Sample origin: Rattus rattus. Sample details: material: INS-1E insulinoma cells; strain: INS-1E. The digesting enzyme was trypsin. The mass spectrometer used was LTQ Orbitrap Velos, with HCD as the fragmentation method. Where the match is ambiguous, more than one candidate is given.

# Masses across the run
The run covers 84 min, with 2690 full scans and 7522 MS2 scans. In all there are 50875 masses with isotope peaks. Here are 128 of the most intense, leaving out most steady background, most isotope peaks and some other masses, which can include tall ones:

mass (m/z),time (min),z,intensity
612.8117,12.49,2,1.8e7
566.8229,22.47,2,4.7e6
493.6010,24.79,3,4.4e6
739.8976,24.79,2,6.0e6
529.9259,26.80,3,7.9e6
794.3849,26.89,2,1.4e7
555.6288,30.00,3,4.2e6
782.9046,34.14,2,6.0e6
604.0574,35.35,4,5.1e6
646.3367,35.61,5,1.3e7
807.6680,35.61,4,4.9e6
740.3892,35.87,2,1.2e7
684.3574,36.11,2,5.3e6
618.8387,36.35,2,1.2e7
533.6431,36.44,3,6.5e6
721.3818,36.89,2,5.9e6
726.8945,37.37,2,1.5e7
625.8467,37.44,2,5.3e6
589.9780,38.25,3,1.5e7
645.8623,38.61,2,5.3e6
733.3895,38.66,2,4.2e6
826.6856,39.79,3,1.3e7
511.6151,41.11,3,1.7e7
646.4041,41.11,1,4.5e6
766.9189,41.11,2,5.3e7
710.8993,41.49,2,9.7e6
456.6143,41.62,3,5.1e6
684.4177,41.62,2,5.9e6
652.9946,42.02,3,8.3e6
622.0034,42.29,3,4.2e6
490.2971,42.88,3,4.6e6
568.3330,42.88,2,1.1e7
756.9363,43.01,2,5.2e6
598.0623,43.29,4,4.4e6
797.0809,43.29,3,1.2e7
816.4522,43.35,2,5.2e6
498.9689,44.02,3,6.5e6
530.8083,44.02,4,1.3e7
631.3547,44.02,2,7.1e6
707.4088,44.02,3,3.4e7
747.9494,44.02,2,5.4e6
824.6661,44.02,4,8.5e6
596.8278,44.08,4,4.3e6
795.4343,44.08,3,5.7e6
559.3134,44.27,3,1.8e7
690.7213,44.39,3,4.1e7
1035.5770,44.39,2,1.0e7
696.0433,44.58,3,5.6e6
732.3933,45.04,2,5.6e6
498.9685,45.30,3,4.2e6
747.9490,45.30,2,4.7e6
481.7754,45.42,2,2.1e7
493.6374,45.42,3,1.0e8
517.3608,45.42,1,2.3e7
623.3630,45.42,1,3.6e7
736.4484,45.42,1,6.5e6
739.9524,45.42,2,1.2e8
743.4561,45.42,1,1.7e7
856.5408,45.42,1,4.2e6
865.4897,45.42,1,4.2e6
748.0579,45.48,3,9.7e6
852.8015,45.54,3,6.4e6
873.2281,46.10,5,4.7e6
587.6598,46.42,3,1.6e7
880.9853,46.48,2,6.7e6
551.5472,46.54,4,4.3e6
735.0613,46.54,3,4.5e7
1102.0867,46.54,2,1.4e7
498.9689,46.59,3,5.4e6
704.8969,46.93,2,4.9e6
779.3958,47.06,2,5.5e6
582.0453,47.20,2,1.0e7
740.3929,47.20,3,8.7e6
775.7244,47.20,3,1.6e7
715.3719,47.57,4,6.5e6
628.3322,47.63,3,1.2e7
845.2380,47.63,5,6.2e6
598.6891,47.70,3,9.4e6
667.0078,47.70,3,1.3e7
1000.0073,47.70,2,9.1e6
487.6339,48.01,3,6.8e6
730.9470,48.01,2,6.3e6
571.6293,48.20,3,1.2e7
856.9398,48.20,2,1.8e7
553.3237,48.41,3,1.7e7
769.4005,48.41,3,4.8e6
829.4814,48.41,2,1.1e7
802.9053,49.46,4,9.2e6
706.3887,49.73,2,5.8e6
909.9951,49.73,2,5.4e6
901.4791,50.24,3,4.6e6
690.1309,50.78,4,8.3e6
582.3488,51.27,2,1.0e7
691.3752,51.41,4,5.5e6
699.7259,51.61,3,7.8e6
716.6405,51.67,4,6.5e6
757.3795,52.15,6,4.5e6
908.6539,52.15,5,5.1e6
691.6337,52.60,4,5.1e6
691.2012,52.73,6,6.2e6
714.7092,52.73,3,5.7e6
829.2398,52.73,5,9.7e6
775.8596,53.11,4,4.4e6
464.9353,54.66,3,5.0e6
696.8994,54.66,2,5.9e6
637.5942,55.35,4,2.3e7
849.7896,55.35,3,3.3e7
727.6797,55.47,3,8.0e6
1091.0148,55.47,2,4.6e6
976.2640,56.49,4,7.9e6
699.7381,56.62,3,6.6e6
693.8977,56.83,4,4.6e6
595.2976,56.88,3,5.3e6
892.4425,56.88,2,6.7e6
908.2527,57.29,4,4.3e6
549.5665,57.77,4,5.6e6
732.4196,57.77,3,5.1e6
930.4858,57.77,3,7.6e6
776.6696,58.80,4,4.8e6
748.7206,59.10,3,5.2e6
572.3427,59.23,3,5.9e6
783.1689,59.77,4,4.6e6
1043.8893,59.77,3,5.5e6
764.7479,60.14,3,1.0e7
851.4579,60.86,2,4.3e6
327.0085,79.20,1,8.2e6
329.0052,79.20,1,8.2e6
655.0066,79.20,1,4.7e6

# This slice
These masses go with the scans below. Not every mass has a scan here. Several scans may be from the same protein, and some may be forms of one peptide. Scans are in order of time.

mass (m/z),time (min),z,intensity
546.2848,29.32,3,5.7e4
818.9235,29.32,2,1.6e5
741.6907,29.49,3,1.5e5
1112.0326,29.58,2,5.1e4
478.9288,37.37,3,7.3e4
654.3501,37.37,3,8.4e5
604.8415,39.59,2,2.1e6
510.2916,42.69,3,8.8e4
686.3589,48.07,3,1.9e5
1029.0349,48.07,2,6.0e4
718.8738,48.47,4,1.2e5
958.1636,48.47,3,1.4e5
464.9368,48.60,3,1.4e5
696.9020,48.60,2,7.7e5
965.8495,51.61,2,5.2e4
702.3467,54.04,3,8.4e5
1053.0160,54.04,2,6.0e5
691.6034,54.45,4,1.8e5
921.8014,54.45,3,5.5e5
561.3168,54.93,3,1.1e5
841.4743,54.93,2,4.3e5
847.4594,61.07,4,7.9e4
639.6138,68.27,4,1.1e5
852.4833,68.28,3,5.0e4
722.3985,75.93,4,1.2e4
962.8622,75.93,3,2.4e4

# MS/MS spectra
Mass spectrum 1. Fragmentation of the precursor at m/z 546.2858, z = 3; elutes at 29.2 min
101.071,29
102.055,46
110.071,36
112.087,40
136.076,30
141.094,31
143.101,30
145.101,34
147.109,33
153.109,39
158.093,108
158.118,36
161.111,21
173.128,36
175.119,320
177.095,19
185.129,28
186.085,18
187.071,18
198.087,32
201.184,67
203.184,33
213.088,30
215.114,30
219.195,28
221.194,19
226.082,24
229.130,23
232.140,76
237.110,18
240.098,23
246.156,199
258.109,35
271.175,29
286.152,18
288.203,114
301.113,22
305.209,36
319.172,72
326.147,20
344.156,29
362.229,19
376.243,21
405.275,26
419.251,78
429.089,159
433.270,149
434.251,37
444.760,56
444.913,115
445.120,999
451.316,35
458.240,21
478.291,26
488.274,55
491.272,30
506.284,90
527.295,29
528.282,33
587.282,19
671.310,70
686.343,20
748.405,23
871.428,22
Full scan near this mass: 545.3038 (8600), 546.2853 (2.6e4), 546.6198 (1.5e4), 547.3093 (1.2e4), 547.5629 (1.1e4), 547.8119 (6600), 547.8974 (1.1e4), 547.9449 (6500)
Leading candidate: (itraq8)-NSLETVGTPDSGR
Chance of being right: 99%
Lower-ranked matches: n/a
Protein: Synaptotagmin-7 (Syt7, Q62747, Rattus norvegicus)
Identified fragments:
175.119,y1 +R
232.140,y2 +G
319.172,y3 +S
419.251,b1 +(itraq8)-N
506.284,b2 +S
748.405,b4 +LE
158.093,y1-NH3
215.114,y2-NH3
671.310,y7-H2O
871.428,y9-H2O
488.274,b2-H2O
478.291,a2
102.055,immonium E
112.087,immonium R-NH3
305.209,whole tag

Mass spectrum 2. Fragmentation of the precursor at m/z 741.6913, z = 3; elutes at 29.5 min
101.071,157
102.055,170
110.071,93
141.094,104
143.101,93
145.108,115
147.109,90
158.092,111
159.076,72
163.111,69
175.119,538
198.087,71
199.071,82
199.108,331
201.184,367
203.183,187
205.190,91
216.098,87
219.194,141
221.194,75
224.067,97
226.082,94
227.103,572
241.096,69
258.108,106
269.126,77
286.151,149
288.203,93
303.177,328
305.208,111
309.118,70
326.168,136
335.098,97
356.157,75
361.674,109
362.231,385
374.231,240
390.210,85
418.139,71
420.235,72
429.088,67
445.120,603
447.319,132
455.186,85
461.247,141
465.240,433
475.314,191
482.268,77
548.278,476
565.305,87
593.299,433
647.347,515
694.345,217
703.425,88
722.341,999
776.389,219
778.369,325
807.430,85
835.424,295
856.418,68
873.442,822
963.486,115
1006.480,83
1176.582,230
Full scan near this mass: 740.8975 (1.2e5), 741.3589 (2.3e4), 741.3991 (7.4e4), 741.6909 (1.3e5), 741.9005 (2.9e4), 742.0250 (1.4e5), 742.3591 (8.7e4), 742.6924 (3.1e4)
Leading candidate: (itraq8)-C(cam)QEIQNGSEPEVSASQR
Chance of being right: 99%
Lower-ranked matches: n/a
Protein: Protein SGT1 homolog (Sugt1, B0BN85, Rattus norvegicus)
Identified fragments:
175.119,y1 +R
303.177,y2 +Q
390.210,y3 +S
461.247,y4 +A
548.278,y5 +S
647.347,y6 +V
776.389,y7 +E
873.442,y8 +P
465.240,b1 +(itraq8)-C(cam)
593.299,b2 +Q
722.341,b3 +E
835.424,b4 +I
963.486,b5 +Q
158.092,y1-NH3
286.151,y2-NH3
856.418,y8-NH3
565.305,a2
694.345,a3
807.430,a4
159.076,internal SA
198.087,internal SQ-H2O
199.108,internal EP-CO
216.098,internal SQ
227.103,internal EP
258.108,internal QE
326.168,internal PEV
101.071,immonium Q
102.055,immonium E
305.208,whole tag

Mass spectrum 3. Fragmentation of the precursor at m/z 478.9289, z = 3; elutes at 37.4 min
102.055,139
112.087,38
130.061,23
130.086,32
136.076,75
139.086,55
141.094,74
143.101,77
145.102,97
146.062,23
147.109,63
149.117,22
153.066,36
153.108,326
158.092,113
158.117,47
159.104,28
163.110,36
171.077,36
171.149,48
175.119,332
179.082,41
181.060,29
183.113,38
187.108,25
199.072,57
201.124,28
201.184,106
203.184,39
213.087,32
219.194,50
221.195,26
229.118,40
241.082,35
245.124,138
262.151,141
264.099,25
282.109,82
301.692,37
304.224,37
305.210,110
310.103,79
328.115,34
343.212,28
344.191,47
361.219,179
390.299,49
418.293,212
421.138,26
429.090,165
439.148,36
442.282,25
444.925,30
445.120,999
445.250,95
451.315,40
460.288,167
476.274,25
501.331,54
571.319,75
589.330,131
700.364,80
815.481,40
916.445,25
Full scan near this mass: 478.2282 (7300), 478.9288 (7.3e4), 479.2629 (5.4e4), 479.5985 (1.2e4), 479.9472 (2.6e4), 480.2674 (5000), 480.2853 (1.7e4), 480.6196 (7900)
Leading candidate: none found

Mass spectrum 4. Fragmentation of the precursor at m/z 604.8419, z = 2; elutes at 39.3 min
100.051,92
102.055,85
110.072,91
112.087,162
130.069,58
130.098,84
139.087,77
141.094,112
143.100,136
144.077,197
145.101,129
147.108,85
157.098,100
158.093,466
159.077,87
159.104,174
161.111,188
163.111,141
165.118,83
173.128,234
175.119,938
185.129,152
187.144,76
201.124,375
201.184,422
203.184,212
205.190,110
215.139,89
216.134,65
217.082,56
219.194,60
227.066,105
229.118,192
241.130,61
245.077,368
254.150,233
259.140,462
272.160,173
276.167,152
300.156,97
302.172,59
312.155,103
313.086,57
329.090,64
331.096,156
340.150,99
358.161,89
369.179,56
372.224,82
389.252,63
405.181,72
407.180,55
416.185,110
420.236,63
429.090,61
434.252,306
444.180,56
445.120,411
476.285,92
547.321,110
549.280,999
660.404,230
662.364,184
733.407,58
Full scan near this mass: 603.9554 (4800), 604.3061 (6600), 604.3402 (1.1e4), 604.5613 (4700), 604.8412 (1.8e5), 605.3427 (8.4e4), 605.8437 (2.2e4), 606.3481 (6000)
Leading candidate: (itraq8)-EDIASLTR
Chance of being right: 98%
Lower-ranked matches: n/a
Protein: MORF4 family-associated protein 1 (Mrfap1, Q5M820, Rattus norvegicus)
Identified fragments:
175.119,y1 +R
276.167,y2 +T
389.252,y3 +L
476.285,y4 +S
547.321,y5 +A
660.404,y6 +I
434.252,b1 +(itraq8)-E
549.280,b2 +D
662.364,b3 +I
733.407,b4 +A
158.093,y1-NH3
259.140,y2-NH3
372.224,y3-NH3
254.150,internal IAS-H2O
272.160,internal IAS
300.156,internal DIA
302.172,internal SLT
102.055,immonium E
112.087,immonium R-NH3

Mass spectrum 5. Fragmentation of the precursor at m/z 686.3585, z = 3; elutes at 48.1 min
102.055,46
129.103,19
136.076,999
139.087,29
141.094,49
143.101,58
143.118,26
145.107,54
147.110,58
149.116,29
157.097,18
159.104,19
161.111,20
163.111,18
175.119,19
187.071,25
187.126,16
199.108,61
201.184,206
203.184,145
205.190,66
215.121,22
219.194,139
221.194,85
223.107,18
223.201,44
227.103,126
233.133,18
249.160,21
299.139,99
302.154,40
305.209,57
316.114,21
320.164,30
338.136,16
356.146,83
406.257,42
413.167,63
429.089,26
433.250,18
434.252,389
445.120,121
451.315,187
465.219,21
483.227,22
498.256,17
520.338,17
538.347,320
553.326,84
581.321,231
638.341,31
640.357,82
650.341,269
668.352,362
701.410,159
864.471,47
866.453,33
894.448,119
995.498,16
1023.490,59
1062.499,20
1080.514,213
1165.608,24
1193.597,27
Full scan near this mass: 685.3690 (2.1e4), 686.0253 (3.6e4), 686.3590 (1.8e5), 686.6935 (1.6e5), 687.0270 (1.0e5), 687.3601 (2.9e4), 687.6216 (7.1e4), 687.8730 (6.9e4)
Leading candidate: (itraq8)-EFSPEEGLYYSK(itraq8)
Chance of being right: 99%
Lower-ranked matches: n/a
Protein: Similar to erythroid differentiation-related factor 1 (Predicted), isoform CRA_a (Edrf1, A6HX20, Rattus norvegicus)
Identified fragments:
451.315,y1 +K(itraq8)
538.347,y2 +S
701.410,y3 +Y
864.471,y4 +Y
434.252,b1 +(itraq8)-E
581.321,b2 +F
668.352,b3 +S
894.448,b5 +PE
1023.490,b6 +E
1080.514,b7 +G
1193.597,b8 +L
520.338,y2-H2O
650.341,b3-H2O
1062.499,b7-H2O
406.257,a1
553.326,a2
640.357,a3
866.453,a5
995.498,a6
1165.608,a8
187.071,internal EG
199.108,internal PE-CO
227.103,internal PE
316.114,internal EEG
338.136,internal PEE-H2O
356.146,internal PEE
413.167,internal PEEG
102.055,immonium E
136.076,immonium Y
305.209,whole tag

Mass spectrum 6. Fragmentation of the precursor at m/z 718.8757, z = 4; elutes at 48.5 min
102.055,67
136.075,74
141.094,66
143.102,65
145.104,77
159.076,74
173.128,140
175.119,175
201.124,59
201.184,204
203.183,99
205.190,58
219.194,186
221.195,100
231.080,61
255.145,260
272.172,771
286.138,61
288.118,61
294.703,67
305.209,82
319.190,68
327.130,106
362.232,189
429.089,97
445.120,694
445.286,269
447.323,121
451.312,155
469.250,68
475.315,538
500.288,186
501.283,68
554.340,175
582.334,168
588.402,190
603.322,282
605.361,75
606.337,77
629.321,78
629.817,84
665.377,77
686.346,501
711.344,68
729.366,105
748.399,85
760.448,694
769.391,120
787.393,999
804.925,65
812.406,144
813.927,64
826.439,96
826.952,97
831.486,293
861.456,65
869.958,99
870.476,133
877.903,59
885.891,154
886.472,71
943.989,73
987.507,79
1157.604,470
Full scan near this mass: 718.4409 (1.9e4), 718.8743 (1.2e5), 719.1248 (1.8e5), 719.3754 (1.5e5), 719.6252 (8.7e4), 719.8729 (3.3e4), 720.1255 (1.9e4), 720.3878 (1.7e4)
Leading candidate: (itraq8)-GLLGDAPNDPRGGTLM(ox)TVTGEVEPR
Chance of being right: 99%
Lower-ranked matches: n/a
Protein: Cleavage stimulation factor subunit 2 (Cstf2, A0A8J8XR33, Rattus norvegicus)
Identified fragments:
175.119,y1 +R
272.172,y2 +P
629.321,y5 +EVE
686.346,y6 +G
787.393,y7 +T
987.507,y9 +TV
362.232,b1 +(itraq8)-G
475.315,b2 +L
588.402,b3 +L
760.448,b5 +GD
831.486,b6 +A
1157.604,b9 +PND
255.145,y2-NH3
861.456,b15-NH3++
447.323,a2
159.076,internal GT
173.128,internal TV-CO
201.124,internal TV
286.138,internal LGD
288.118,internal TGE
327.130,internal PND
469.250,internal PRGGT
582.334,internal PRGGTL
102.055,immonium E
305.209,whole tag

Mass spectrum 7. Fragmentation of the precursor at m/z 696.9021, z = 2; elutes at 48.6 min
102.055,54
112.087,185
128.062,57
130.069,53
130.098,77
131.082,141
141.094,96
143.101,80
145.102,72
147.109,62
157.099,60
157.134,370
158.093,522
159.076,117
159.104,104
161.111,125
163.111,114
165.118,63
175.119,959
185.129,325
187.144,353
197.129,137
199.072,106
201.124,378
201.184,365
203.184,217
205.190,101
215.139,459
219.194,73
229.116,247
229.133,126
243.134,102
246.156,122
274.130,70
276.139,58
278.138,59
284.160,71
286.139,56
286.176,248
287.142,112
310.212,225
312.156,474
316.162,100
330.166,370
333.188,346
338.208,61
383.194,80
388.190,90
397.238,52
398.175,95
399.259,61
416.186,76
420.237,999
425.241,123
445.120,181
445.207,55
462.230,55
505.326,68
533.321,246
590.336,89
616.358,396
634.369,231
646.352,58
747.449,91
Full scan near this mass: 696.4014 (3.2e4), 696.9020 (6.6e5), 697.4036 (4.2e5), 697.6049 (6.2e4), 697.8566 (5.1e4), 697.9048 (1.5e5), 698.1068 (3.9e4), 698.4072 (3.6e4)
Leading candidate: (itraq8)-DLTIAIESAR
Chance of being right: 99%
Lower-ranked matches: n/a
Protein: H(+)/Cl(-) exchange transporter 3 (Clcn3, P51792, Rattus norvegicus)
Identified fragments:
175.119,y1 +R
246.156,y2 +A
333.188,y3 +S
462.230,y4 +E
646.352,y6 +AI
420.237,b1 +(itraq8)-D
533.321,b2 +L
634.369,b3 +T
747.449,b4 +I
158.093,y1-NH3
229.133,y2-NH3
316.162,y3-NH3
445.207,y4-NH3
616.358,b3-H2O
505.326,a2
286.176,internal TIA
312.156,internal IES-H2O
330.166,internal IES
399.259,internal LTIA
102.055,immonium E
112.087,immonium R-NH3

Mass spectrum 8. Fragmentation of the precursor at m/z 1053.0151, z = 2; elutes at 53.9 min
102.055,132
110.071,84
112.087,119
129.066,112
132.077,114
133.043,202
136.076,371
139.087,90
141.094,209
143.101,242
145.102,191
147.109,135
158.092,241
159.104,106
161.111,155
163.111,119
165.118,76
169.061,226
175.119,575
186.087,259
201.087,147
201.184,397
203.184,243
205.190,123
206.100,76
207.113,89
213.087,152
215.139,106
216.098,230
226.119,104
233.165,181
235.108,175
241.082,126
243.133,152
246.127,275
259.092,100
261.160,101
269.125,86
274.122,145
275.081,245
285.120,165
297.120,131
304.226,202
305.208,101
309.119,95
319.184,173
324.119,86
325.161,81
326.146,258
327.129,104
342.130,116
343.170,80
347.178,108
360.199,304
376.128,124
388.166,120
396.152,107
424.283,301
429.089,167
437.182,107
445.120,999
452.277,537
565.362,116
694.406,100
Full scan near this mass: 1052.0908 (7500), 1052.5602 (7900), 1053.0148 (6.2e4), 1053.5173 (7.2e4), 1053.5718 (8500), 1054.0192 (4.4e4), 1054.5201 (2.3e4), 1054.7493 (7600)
Leading candidate: (itraq8)-FLEETNC(cam)LYAAEGQR
Chance of being right: 90%
Lower-ranked matches: n/a
Protein: Cullin-4A (Cul4a, B2RYJ3, Rattus norvegicus)
Identified fragments:
175.119,y1 +R
360.199,y3 +GQ
452.277,b1 +(itraq8)-F
565.362,b2 +L
694.406,b3 +E
158.092,y1-NH3
343.170,y3-NH3
424.283,a1
376.128,internal TNC(cam)
388.166,internal NC(cam)L
437.182,internal C(cam)LY
102.055,immonium E
112.087,immonium R-NH3
133.043,immonium C(cam)
136.076,immonium Y
305.208,whole tag

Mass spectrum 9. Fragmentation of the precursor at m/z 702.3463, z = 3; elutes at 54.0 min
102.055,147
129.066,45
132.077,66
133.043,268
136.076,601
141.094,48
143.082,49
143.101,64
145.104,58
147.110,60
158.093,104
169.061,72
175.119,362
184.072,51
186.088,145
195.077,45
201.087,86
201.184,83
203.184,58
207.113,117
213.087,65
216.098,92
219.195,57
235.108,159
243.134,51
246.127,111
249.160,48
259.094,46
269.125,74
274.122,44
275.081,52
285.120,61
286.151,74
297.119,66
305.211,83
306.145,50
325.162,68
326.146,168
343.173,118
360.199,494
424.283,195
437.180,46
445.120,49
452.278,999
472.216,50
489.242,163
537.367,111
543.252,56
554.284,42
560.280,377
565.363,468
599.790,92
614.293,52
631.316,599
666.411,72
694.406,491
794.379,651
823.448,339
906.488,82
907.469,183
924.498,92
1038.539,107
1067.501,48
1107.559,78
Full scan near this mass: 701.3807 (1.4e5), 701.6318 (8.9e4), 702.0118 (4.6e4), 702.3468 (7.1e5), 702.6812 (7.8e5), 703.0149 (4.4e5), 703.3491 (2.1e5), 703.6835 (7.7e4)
The same neutral mass as scan 8, at another charge and at about the same time. Recurring here: that scan's b1, b2, b3, y1 and y3.
Leading candidate: (itraq8)-FLEETNC(cam)LYAAEGQR
Chance of being right: 99%
Lower-ranked matches: n/a
Protein: Cullin-4A (Cul4a, B2RYJ3, Rattus norvegicus)
Identified fragments:
175.119,y1 +R
360.199,y3 +GQ
489.242,y4 +E
560.280,y5 +A
631.316,y6 +A
794.379,y7 +Y
907.469,y8 +L
1067.501,y9 +C(cam)
452.278,b1 +(itraq8)-F
565.363,b2 +L
694.406,b3 +E
823.448,b4 +E
924.498,b5 +T
1038.539,b6 +N
158.093,y1-NH3
286.151,y2-NH3
343.173,y3-NH3
472.216,y4-NH3
543.252,y5-NH3
614.293,y6-NH3
906.488,b5-H2O
424.283,a1
537.367,a2
666.411,a3
143.082,internal AA
186.088,internal GQ
201.087,internal AE
207.113,internal YA-CO
216.098,internal TN
235.108,internal YA
243.134,internal LE
246.127,internal C(cam)L-CO
259.094,internal EE
274.122,internal C(cam)L
275.081,internal NC(cam)
306.145,internal YAA
437.180,internal C(cam)LY
102.055,immonium E
133.043,immonium C(cam)
136.076,immonium Y
305.211,whole tag

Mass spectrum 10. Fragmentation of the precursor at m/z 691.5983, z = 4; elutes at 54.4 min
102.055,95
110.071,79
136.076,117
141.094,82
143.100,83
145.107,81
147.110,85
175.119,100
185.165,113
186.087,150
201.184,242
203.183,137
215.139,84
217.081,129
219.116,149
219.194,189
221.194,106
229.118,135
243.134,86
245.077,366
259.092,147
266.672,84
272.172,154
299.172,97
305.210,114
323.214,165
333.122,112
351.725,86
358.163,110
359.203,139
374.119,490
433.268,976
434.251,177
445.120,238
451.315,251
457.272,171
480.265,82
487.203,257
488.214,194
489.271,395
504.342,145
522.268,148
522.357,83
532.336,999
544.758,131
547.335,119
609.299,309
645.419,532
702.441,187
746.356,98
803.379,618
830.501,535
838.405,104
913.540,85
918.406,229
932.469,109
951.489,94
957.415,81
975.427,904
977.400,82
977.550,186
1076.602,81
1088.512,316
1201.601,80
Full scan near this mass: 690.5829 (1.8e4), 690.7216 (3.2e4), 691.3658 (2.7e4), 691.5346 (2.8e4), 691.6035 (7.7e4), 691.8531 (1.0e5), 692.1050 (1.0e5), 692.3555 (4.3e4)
Leading candidate: (itraq8)-QVLGQM(ox)VIDEELLGDGHSYSPR
Chance of being right: 90%
Lower-ranked matches: n/a
Protein: Proteasome subunit beta type-4 (Psmb4, G3V8U9, Rattus norvegicus)
Identified fragments:
175.119,y1 +R
272.172,y2 +P
359.203,y3 +S
522.268,y4 +Y
609.299,y5 +S
746.356,y6 +H
803.379,y7 +G
918.406,y8 +D
975.427,y9 +G
488.214,y9++
1088.512,y10 +L
544.758,y10++
1201.601,y11 +L
433.268,b1 +(itraq8)-Q
532.336,b2 +V
645.419,b3 +L
702.441,b4 +G
830.501,b5 +Q
1076.602,b7 +M(ox)V
957.415,y9-H2O
913.540,b6-CH4SO
504.342,a2
186.087,internal GQ
215.139,internal EL-CO
217.081,internal DE-CO
229.118,internal ID
243.134,internal EL
245.077,internal DE
259.092,internal EE
299.172,internal LGQ
333.122,internal GQM(ox)
358.163,internal IDE
374.119,internal DEE
487.203,internal IDEE
102.055,immonium E
110.071,immonium H
136.076,immonium Y
305.210,whole tag

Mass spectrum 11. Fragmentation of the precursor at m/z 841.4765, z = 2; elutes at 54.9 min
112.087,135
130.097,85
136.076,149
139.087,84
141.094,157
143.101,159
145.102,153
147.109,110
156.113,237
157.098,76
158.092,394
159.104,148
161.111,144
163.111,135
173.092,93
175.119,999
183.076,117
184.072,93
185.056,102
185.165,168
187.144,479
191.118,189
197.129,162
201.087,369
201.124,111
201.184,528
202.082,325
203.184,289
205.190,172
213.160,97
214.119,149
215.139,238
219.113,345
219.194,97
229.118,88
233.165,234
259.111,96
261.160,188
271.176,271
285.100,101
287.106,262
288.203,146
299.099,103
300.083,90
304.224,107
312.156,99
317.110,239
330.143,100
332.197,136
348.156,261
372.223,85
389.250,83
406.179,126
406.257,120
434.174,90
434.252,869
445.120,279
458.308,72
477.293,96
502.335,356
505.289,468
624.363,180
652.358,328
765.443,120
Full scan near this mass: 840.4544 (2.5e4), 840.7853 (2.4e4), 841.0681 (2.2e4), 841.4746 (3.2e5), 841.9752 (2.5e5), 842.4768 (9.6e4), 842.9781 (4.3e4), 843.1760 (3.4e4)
Leading candidate: (itraq8)-EAFLVNSDLTLR
Chance of being right: 99%
Lower-ranked matches: n/a
Protein: Origin recognition complex subunit 2 (Orc2, Q75PQ8, Rattus norvegicus)
Identified fragments:
175.119,y1 +R
288.203,y2 +L
389.250,y3 +T
502.335,y4 +L
434.252,b1 +(itraq8)-E
505.289,b2 +A
652.358,b3 +F
765.443,b4 +L
158.092,y1-NH3
271.176,y2-NH3
372.223,y3-NH3
406.257,a1
477.293,a2
624.363,a3
299.099,internal NSD-H2O
317.110,internal NSD
332.197,internal AFL
112.087,immonium R-NH3

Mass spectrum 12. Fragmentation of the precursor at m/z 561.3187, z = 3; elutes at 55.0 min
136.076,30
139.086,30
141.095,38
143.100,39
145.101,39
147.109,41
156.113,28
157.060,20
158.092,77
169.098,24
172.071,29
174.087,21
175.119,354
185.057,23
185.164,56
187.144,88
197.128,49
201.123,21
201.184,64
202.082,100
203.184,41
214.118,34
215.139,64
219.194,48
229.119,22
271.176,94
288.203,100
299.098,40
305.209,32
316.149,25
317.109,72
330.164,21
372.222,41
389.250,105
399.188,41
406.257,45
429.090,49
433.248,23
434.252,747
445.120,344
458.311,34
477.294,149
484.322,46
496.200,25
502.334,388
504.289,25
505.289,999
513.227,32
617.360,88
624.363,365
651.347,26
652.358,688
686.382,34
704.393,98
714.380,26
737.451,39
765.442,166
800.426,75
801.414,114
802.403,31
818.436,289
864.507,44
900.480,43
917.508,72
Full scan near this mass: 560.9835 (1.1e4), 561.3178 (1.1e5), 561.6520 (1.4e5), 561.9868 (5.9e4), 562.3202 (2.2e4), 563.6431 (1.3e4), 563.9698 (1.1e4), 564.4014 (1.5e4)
Same neutral mass as scan 11, in a different charge state and at about the same time. Recurring here: that scan's b1, b2, b3, b4, y1, y2, y3 and y4.
Leading candidate: (itraq8)-EAFLVNSDLTLR
Chance of being right: 99%
Lower-ranked matches: n/a
Protein: Origin recognition complex subunit 2 (Orc2, Q75PQ8, Rattus norvegicus)
Identified fragments:
175.119,y1 +R
288.203,y2 +L
389.250,y3 +T
502.334,y4 +L
617.360,y5 +D
704.393,y6 +S
818.436,y7 +N
917.508,y8 +V
434.252,b1 +(itraq8)-E
505.289,b2 +A
652.358,b3 +F
765.442,b4 +L
864.507,b5 +V
158.092,y1-NH3
271.176,y2-NH3
372.222,y3-NH3
484.322,y4-H2O
686.382,y6-H2O
800.426,y7-H2O
801.414,y7-NH3
900.480,y8-NH3
406.257,a1
477.294,a2
624.363,a3
737.451,a4
174.087,internal NS-CO
187.144,internal LT-CO
197.128,internal LT-H2O
201.123,internal DL-CO
202.082,internal NS
214.118,internal VN
215.139,internal LT
229.119,internal DL
299.098,internal NSD-H2O
316.149,internal SDL
317.109,internal NSD
330.164,internal DLT
305.209,whole tag

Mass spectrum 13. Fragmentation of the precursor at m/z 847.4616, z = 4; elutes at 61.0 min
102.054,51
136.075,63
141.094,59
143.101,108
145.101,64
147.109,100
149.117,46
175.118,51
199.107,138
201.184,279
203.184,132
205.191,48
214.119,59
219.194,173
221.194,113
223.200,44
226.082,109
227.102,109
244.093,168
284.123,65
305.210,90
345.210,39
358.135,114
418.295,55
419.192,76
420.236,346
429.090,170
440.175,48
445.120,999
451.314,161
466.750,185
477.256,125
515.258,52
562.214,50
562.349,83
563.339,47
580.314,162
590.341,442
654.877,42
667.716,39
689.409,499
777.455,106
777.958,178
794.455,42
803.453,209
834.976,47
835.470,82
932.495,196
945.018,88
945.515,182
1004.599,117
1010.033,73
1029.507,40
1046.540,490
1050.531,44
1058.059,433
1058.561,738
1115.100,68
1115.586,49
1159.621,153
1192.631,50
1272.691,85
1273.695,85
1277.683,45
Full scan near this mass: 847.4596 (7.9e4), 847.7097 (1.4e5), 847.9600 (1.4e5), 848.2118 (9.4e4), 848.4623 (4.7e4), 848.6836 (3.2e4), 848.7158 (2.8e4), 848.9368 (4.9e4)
Leading candidate: (itraq8)-N(deam)GIVNENIIPEGYDFVFRPISANAK(itraq8)
Chance of being right: 99%
Lower-ranked matches: n/a
Protein: Vacuolar protein sorting 13 homolog A (Vps13a, A0A8I5ZVN0, Rattus norvegicus)
Identified fragments:
451.314,y1 +K(itraq8)
794.455,y5
1004.599,y7 +PI
777.455,y11++
834.976,y12++ +D
945.018,y14++ +GY
1058.059,y16++ +PE
420.236,b1 +(itraq8)-N(deam)
477.256,b2 +G
590.341,b3 +I
689.409,b4 +V
803.453,b5 +N
932.495,b6 +E
1046.540,b7 +N
1159.621,b8 +I
1272.691,b9 +I
1029.507,b7-NH3
562.349,a3
284.123,internal PEG
358.135,internal NEN
562.214,internal PEGYD
102.054,immonium E
136.075,immonium Y
305.210,whole tag
777.958,y11++ isotope
835.470,y12++ isotope
945.515,y14++ isotope
1058.561,y16++ isotope
1273.695,b9 isotope

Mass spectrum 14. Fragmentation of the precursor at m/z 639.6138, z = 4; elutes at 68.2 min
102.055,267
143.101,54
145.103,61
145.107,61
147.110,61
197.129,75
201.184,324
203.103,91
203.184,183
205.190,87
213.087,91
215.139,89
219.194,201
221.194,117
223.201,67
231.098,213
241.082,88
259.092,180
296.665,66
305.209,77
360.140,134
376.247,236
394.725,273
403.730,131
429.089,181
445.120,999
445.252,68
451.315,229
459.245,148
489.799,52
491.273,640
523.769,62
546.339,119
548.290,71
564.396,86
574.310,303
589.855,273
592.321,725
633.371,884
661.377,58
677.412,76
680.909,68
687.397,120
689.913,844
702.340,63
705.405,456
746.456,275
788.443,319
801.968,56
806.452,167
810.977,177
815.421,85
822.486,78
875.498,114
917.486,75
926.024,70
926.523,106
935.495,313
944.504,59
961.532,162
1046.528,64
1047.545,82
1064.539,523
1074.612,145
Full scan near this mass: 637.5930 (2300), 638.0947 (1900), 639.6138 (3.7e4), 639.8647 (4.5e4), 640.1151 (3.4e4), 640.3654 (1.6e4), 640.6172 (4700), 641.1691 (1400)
Leading candidate: (itraq8)-ADTLTEEILSSIREELK(itraq8)
Chance of being right: 99%
Lower-ranked matches: n/a
Protein: Crystallin beta-gamma domain containing 3 (Crybg3, M0RDY6, Rattus norvegicus)
Identified fragments:
451.315,y1 +K(itraq8)
564.396,y2 +L
822.486,y4 +EE
489.799,y5++ +R
546.339,y6++ +I
589.855,y7++ +S
633.371,y8++ +S
689.913,y9++ +L
746.456,y10++ +I
810.977,y11++ +E
875.498,y12++ +E
926.024,y13++ +T
376.247,b1 +(itraq8)-A
491.273,b2 +D
592.321,b3 +T
705.405,b4 +L
806.452,b5 +T
935.495,b6 +E
1064.539,b7 +E
680.909,y9-H2O++
801.968,y11-H2O++
574.310,b3-H2O
687.397,b4-H2O
788.443,b5-H2O
917.486,b6-H2O
1046.528,b7-H2O
677.412,a4
197.129,internal TL-H2O
203.103,internal TE-CO
213.087,internal TE-H2O
215.139,internal TL
231.098,internal TE
241.082,internal EE-H2O
259.092,internal EE
360.140,internal TEE
102.055,immonium E
305.209,whole tag
926.523,y13++ isotope
1047.545,b7-H2O isotope

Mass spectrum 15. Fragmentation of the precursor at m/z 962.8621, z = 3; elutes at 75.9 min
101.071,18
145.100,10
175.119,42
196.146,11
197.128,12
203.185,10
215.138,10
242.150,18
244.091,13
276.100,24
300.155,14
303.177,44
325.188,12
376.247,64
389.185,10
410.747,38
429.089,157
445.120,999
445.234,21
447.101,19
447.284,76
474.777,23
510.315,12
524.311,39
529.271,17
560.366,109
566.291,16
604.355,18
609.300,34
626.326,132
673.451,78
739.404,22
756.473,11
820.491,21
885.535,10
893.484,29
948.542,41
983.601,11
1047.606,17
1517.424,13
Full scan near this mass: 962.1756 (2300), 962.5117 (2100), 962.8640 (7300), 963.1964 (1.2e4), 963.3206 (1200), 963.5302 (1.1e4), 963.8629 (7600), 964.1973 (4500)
Leading candidate: (itraq8)-AALIM(ox)QVLQLTADQIAM(ox)LPPEQR
Chance of being right: 99%
Lower-ranked matches: n/a
Protein: Cleavage stimulation factor subunit 2 (Cstf2, A0A8J8XR33, Rattus norvegicus)
Identified fragments:
175.119,y1 +R
303.177,y2 +Q
529.271,y4 +PE
626.326,y5 +P
739.404,y6 +L
376.247,b1 +(itraq8)-A
447.284,b2 +A
560.366,b3 +L
673.451,b4 +I
820.491,b5 +M(ox)
948.542,b6 +Q
1047.606,b7 +V
609.300,y5-NH3
893.484,y8-CH4SO
983.601,b7-CH4SO
389.185,internal IM(ox)Q
101.071,immonium Q

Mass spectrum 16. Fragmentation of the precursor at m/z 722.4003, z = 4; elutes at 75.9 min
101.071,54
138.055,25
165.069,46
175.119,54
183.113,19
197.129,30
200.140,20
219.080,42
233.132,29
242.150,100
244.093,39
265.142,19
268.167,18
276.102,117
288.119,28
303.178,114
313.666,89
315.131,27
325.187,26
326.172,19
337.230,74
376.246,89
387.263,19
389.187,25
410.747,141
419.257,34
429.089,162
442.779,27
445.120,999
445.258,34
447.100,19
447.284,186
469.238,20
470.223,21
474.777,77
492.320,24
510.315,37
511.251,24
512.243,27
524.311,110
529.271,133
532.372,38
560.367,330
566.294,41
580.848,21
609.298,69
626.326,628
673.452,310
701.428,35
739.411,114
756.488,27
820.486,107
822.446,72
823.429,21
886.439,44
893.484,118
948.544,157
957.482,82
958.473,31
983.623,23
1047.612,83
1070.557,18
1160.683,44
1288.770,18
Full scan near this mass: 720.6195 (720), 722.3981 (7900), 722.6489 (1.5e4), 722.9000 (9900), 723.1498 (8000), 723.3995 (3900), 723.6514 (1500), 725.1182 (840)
Same neutral mass as scan 15, at another charge and at about the same time. Shared peaks include scan 15's b5, b6, b7, y1, y2, y4, y5 and y6.
Leading candidate: (itraq8)-AALIM(ox)QVLQLTADQIAM(ox)LPPEQR
Chance of being right: 99%
Lower-ranked matches: n/a
Protein: Cleavage stimulation factor subunit 2 (Cstf2, A0A8J8XR33, Rattus norvegicus)
Identified fragments:
175.119,y1 +R
303.178,y2 +Q
529.271,y4 +PE
265.142,y4++
626.326,y5 +P
313.666,y5++
739.411,y6 +L
886.439,y7 +M(ox)
957.482,y8 +A
1070.557,y9 +I
376.246,b1 +(itraq8)-A
447.284,b2 +A
560.367,b3 +L
673.452,b4 +I
820.486,b5 +M(ox)
948.544,b6 +Q
1047.612,b7 +V
1160.683,b8 +L
1288.770,b9 +Q
511.251,y4-H2O
512.243,y4-NH3
609.298,y5-NH3
822.446,y7-CH4SO
893.484,y8-CH4SO
756.488,b5-CH4SO
983.623,b7-CH4SO
532.372,a3
219.080,internal AM(ox)
242.150,internal LQ
244.093,internal DQ
276.102,internal M(ox)Q
288.119,internal TAD
315.131,internal ADQ
389.187,internal IM(ox)Q
101.071,immonium Q
958.473,y8 isotope

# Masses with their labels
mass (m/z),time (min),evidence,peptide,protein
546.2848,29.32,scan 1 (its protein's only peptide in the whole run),(itraq8)-NSLETVGTPDSGR,Syt7 (rests on one peptide)
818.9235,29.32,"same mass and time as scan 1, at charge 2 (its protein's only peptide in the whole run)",(itraq8)-NSLETVGTPDSGR,Syt7 (rests on one peptide)
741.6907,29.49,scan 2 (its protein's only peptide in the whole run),(itraq8)-C(cam)QEIQNGSEPEVSASQR,Sugt1 (rests on one peptide)
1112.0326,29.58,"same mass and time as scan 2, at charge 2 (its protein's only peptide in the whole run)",(itraq8)-C(cam)QEIQNGSEPEVSASQR,Sugt1 (rests on one peptide)
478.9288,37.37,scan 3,not assigned,-
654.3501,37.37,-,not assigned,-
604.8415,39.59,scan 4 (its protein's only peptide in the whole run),(itraq8)-EDIASLTR,Mrfap1 (rests on one peptide)
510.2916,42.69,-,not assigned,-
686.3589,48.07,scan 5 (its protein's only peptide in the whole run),(itraq8)-EFSPEEGLYYSK(itraq8),Edrf1 (rests on one peptide)
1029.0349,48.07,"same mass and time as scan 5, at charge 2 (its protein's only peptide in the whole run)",(itraq8)-EFSPEEGLYYSK(itraq8),Edrf1 (rests on one peptide)
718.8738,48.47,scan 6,(itraq8)-GLLGDAPNDPRGGTLM(ox)TVTGEVEPR,Cstf2
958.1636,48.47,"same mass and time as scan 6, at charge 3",(itraq8)-GLLGDAPNDPRGGTLM(ox)TVTGEVEPR,Cstf2
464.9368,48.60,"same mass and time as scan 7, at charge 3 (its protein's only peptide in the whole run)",(itraq8)-DLTIAIESAR,Clcn3 (rests on one peptide)
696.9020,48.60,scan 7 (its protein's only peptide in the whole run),(itraq8)-DLTIAIESAR,Clcn3 (rests on one peptide)
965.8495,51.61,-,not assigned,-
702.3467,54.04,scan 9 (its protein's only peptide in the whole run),(itraq8)-FLEETNC(cam)LYAAEGQR,Cul4a (rests on one peptide)
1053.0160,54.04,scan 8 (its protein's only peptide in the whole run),(itraq8)-FLEETNC(cam)LYAAEGQR,Cul4a (rests on one peptide)
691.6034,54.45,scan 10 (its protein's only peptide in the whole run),(itraq8)-QVLGQM(ox)VIDEELLGDGHSYSPR,Psmb4 (rests on one peptide)
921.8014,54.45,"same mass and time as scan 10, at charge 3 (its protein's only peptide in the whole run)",(itraq8)-QVLGQM(ox)VIDEELLGDGHSYSPR,Psmb4 (rests on one peptide)
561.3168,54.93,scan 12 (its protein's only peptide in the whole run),(itraq8)-EAFLVNSDLTLR,Orc2 (rests on one peptide)
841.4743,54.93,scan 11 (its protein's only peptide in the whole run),(itraq8)-EAFLVNSDLTLR,Orc2 (rests on one peptide)
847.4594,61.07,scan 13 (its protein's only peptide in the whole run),(itraq8)-N(deam)GIVNENIIPEGYDFVFRPISANAK(itraq8),Vps13a (rests on one peptide)
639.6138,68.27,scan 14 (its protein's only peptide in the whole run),(itraq8)-ADTLTEEILSSIREELK(itraq8),Crybg3 (rests on one peptide)
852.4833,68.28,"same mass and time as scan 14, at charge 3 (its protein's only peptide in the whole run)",(itraq8)-ADTLTEEILSSIREELK(itraq8),Crybg3 (rests on one peptide)
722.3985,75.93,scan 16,(itraq8)-AALIM(ox)QVLQLTADQIAM(ox)LPPEQR,Cstf2
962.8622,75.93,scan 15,(itraq8)-AALIM(ox)QVLQLTADQIAM(ox)LPPEQR,Cstf2

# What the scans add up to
- Scans 6, 15 and 16: 2 peptides of Cleavage stimulation factor subunit 2 (Cstf2, A0A8J8XR33, Rattus norvegicus). These scans cover residues 369-393 and 585-607 of its 624 residues.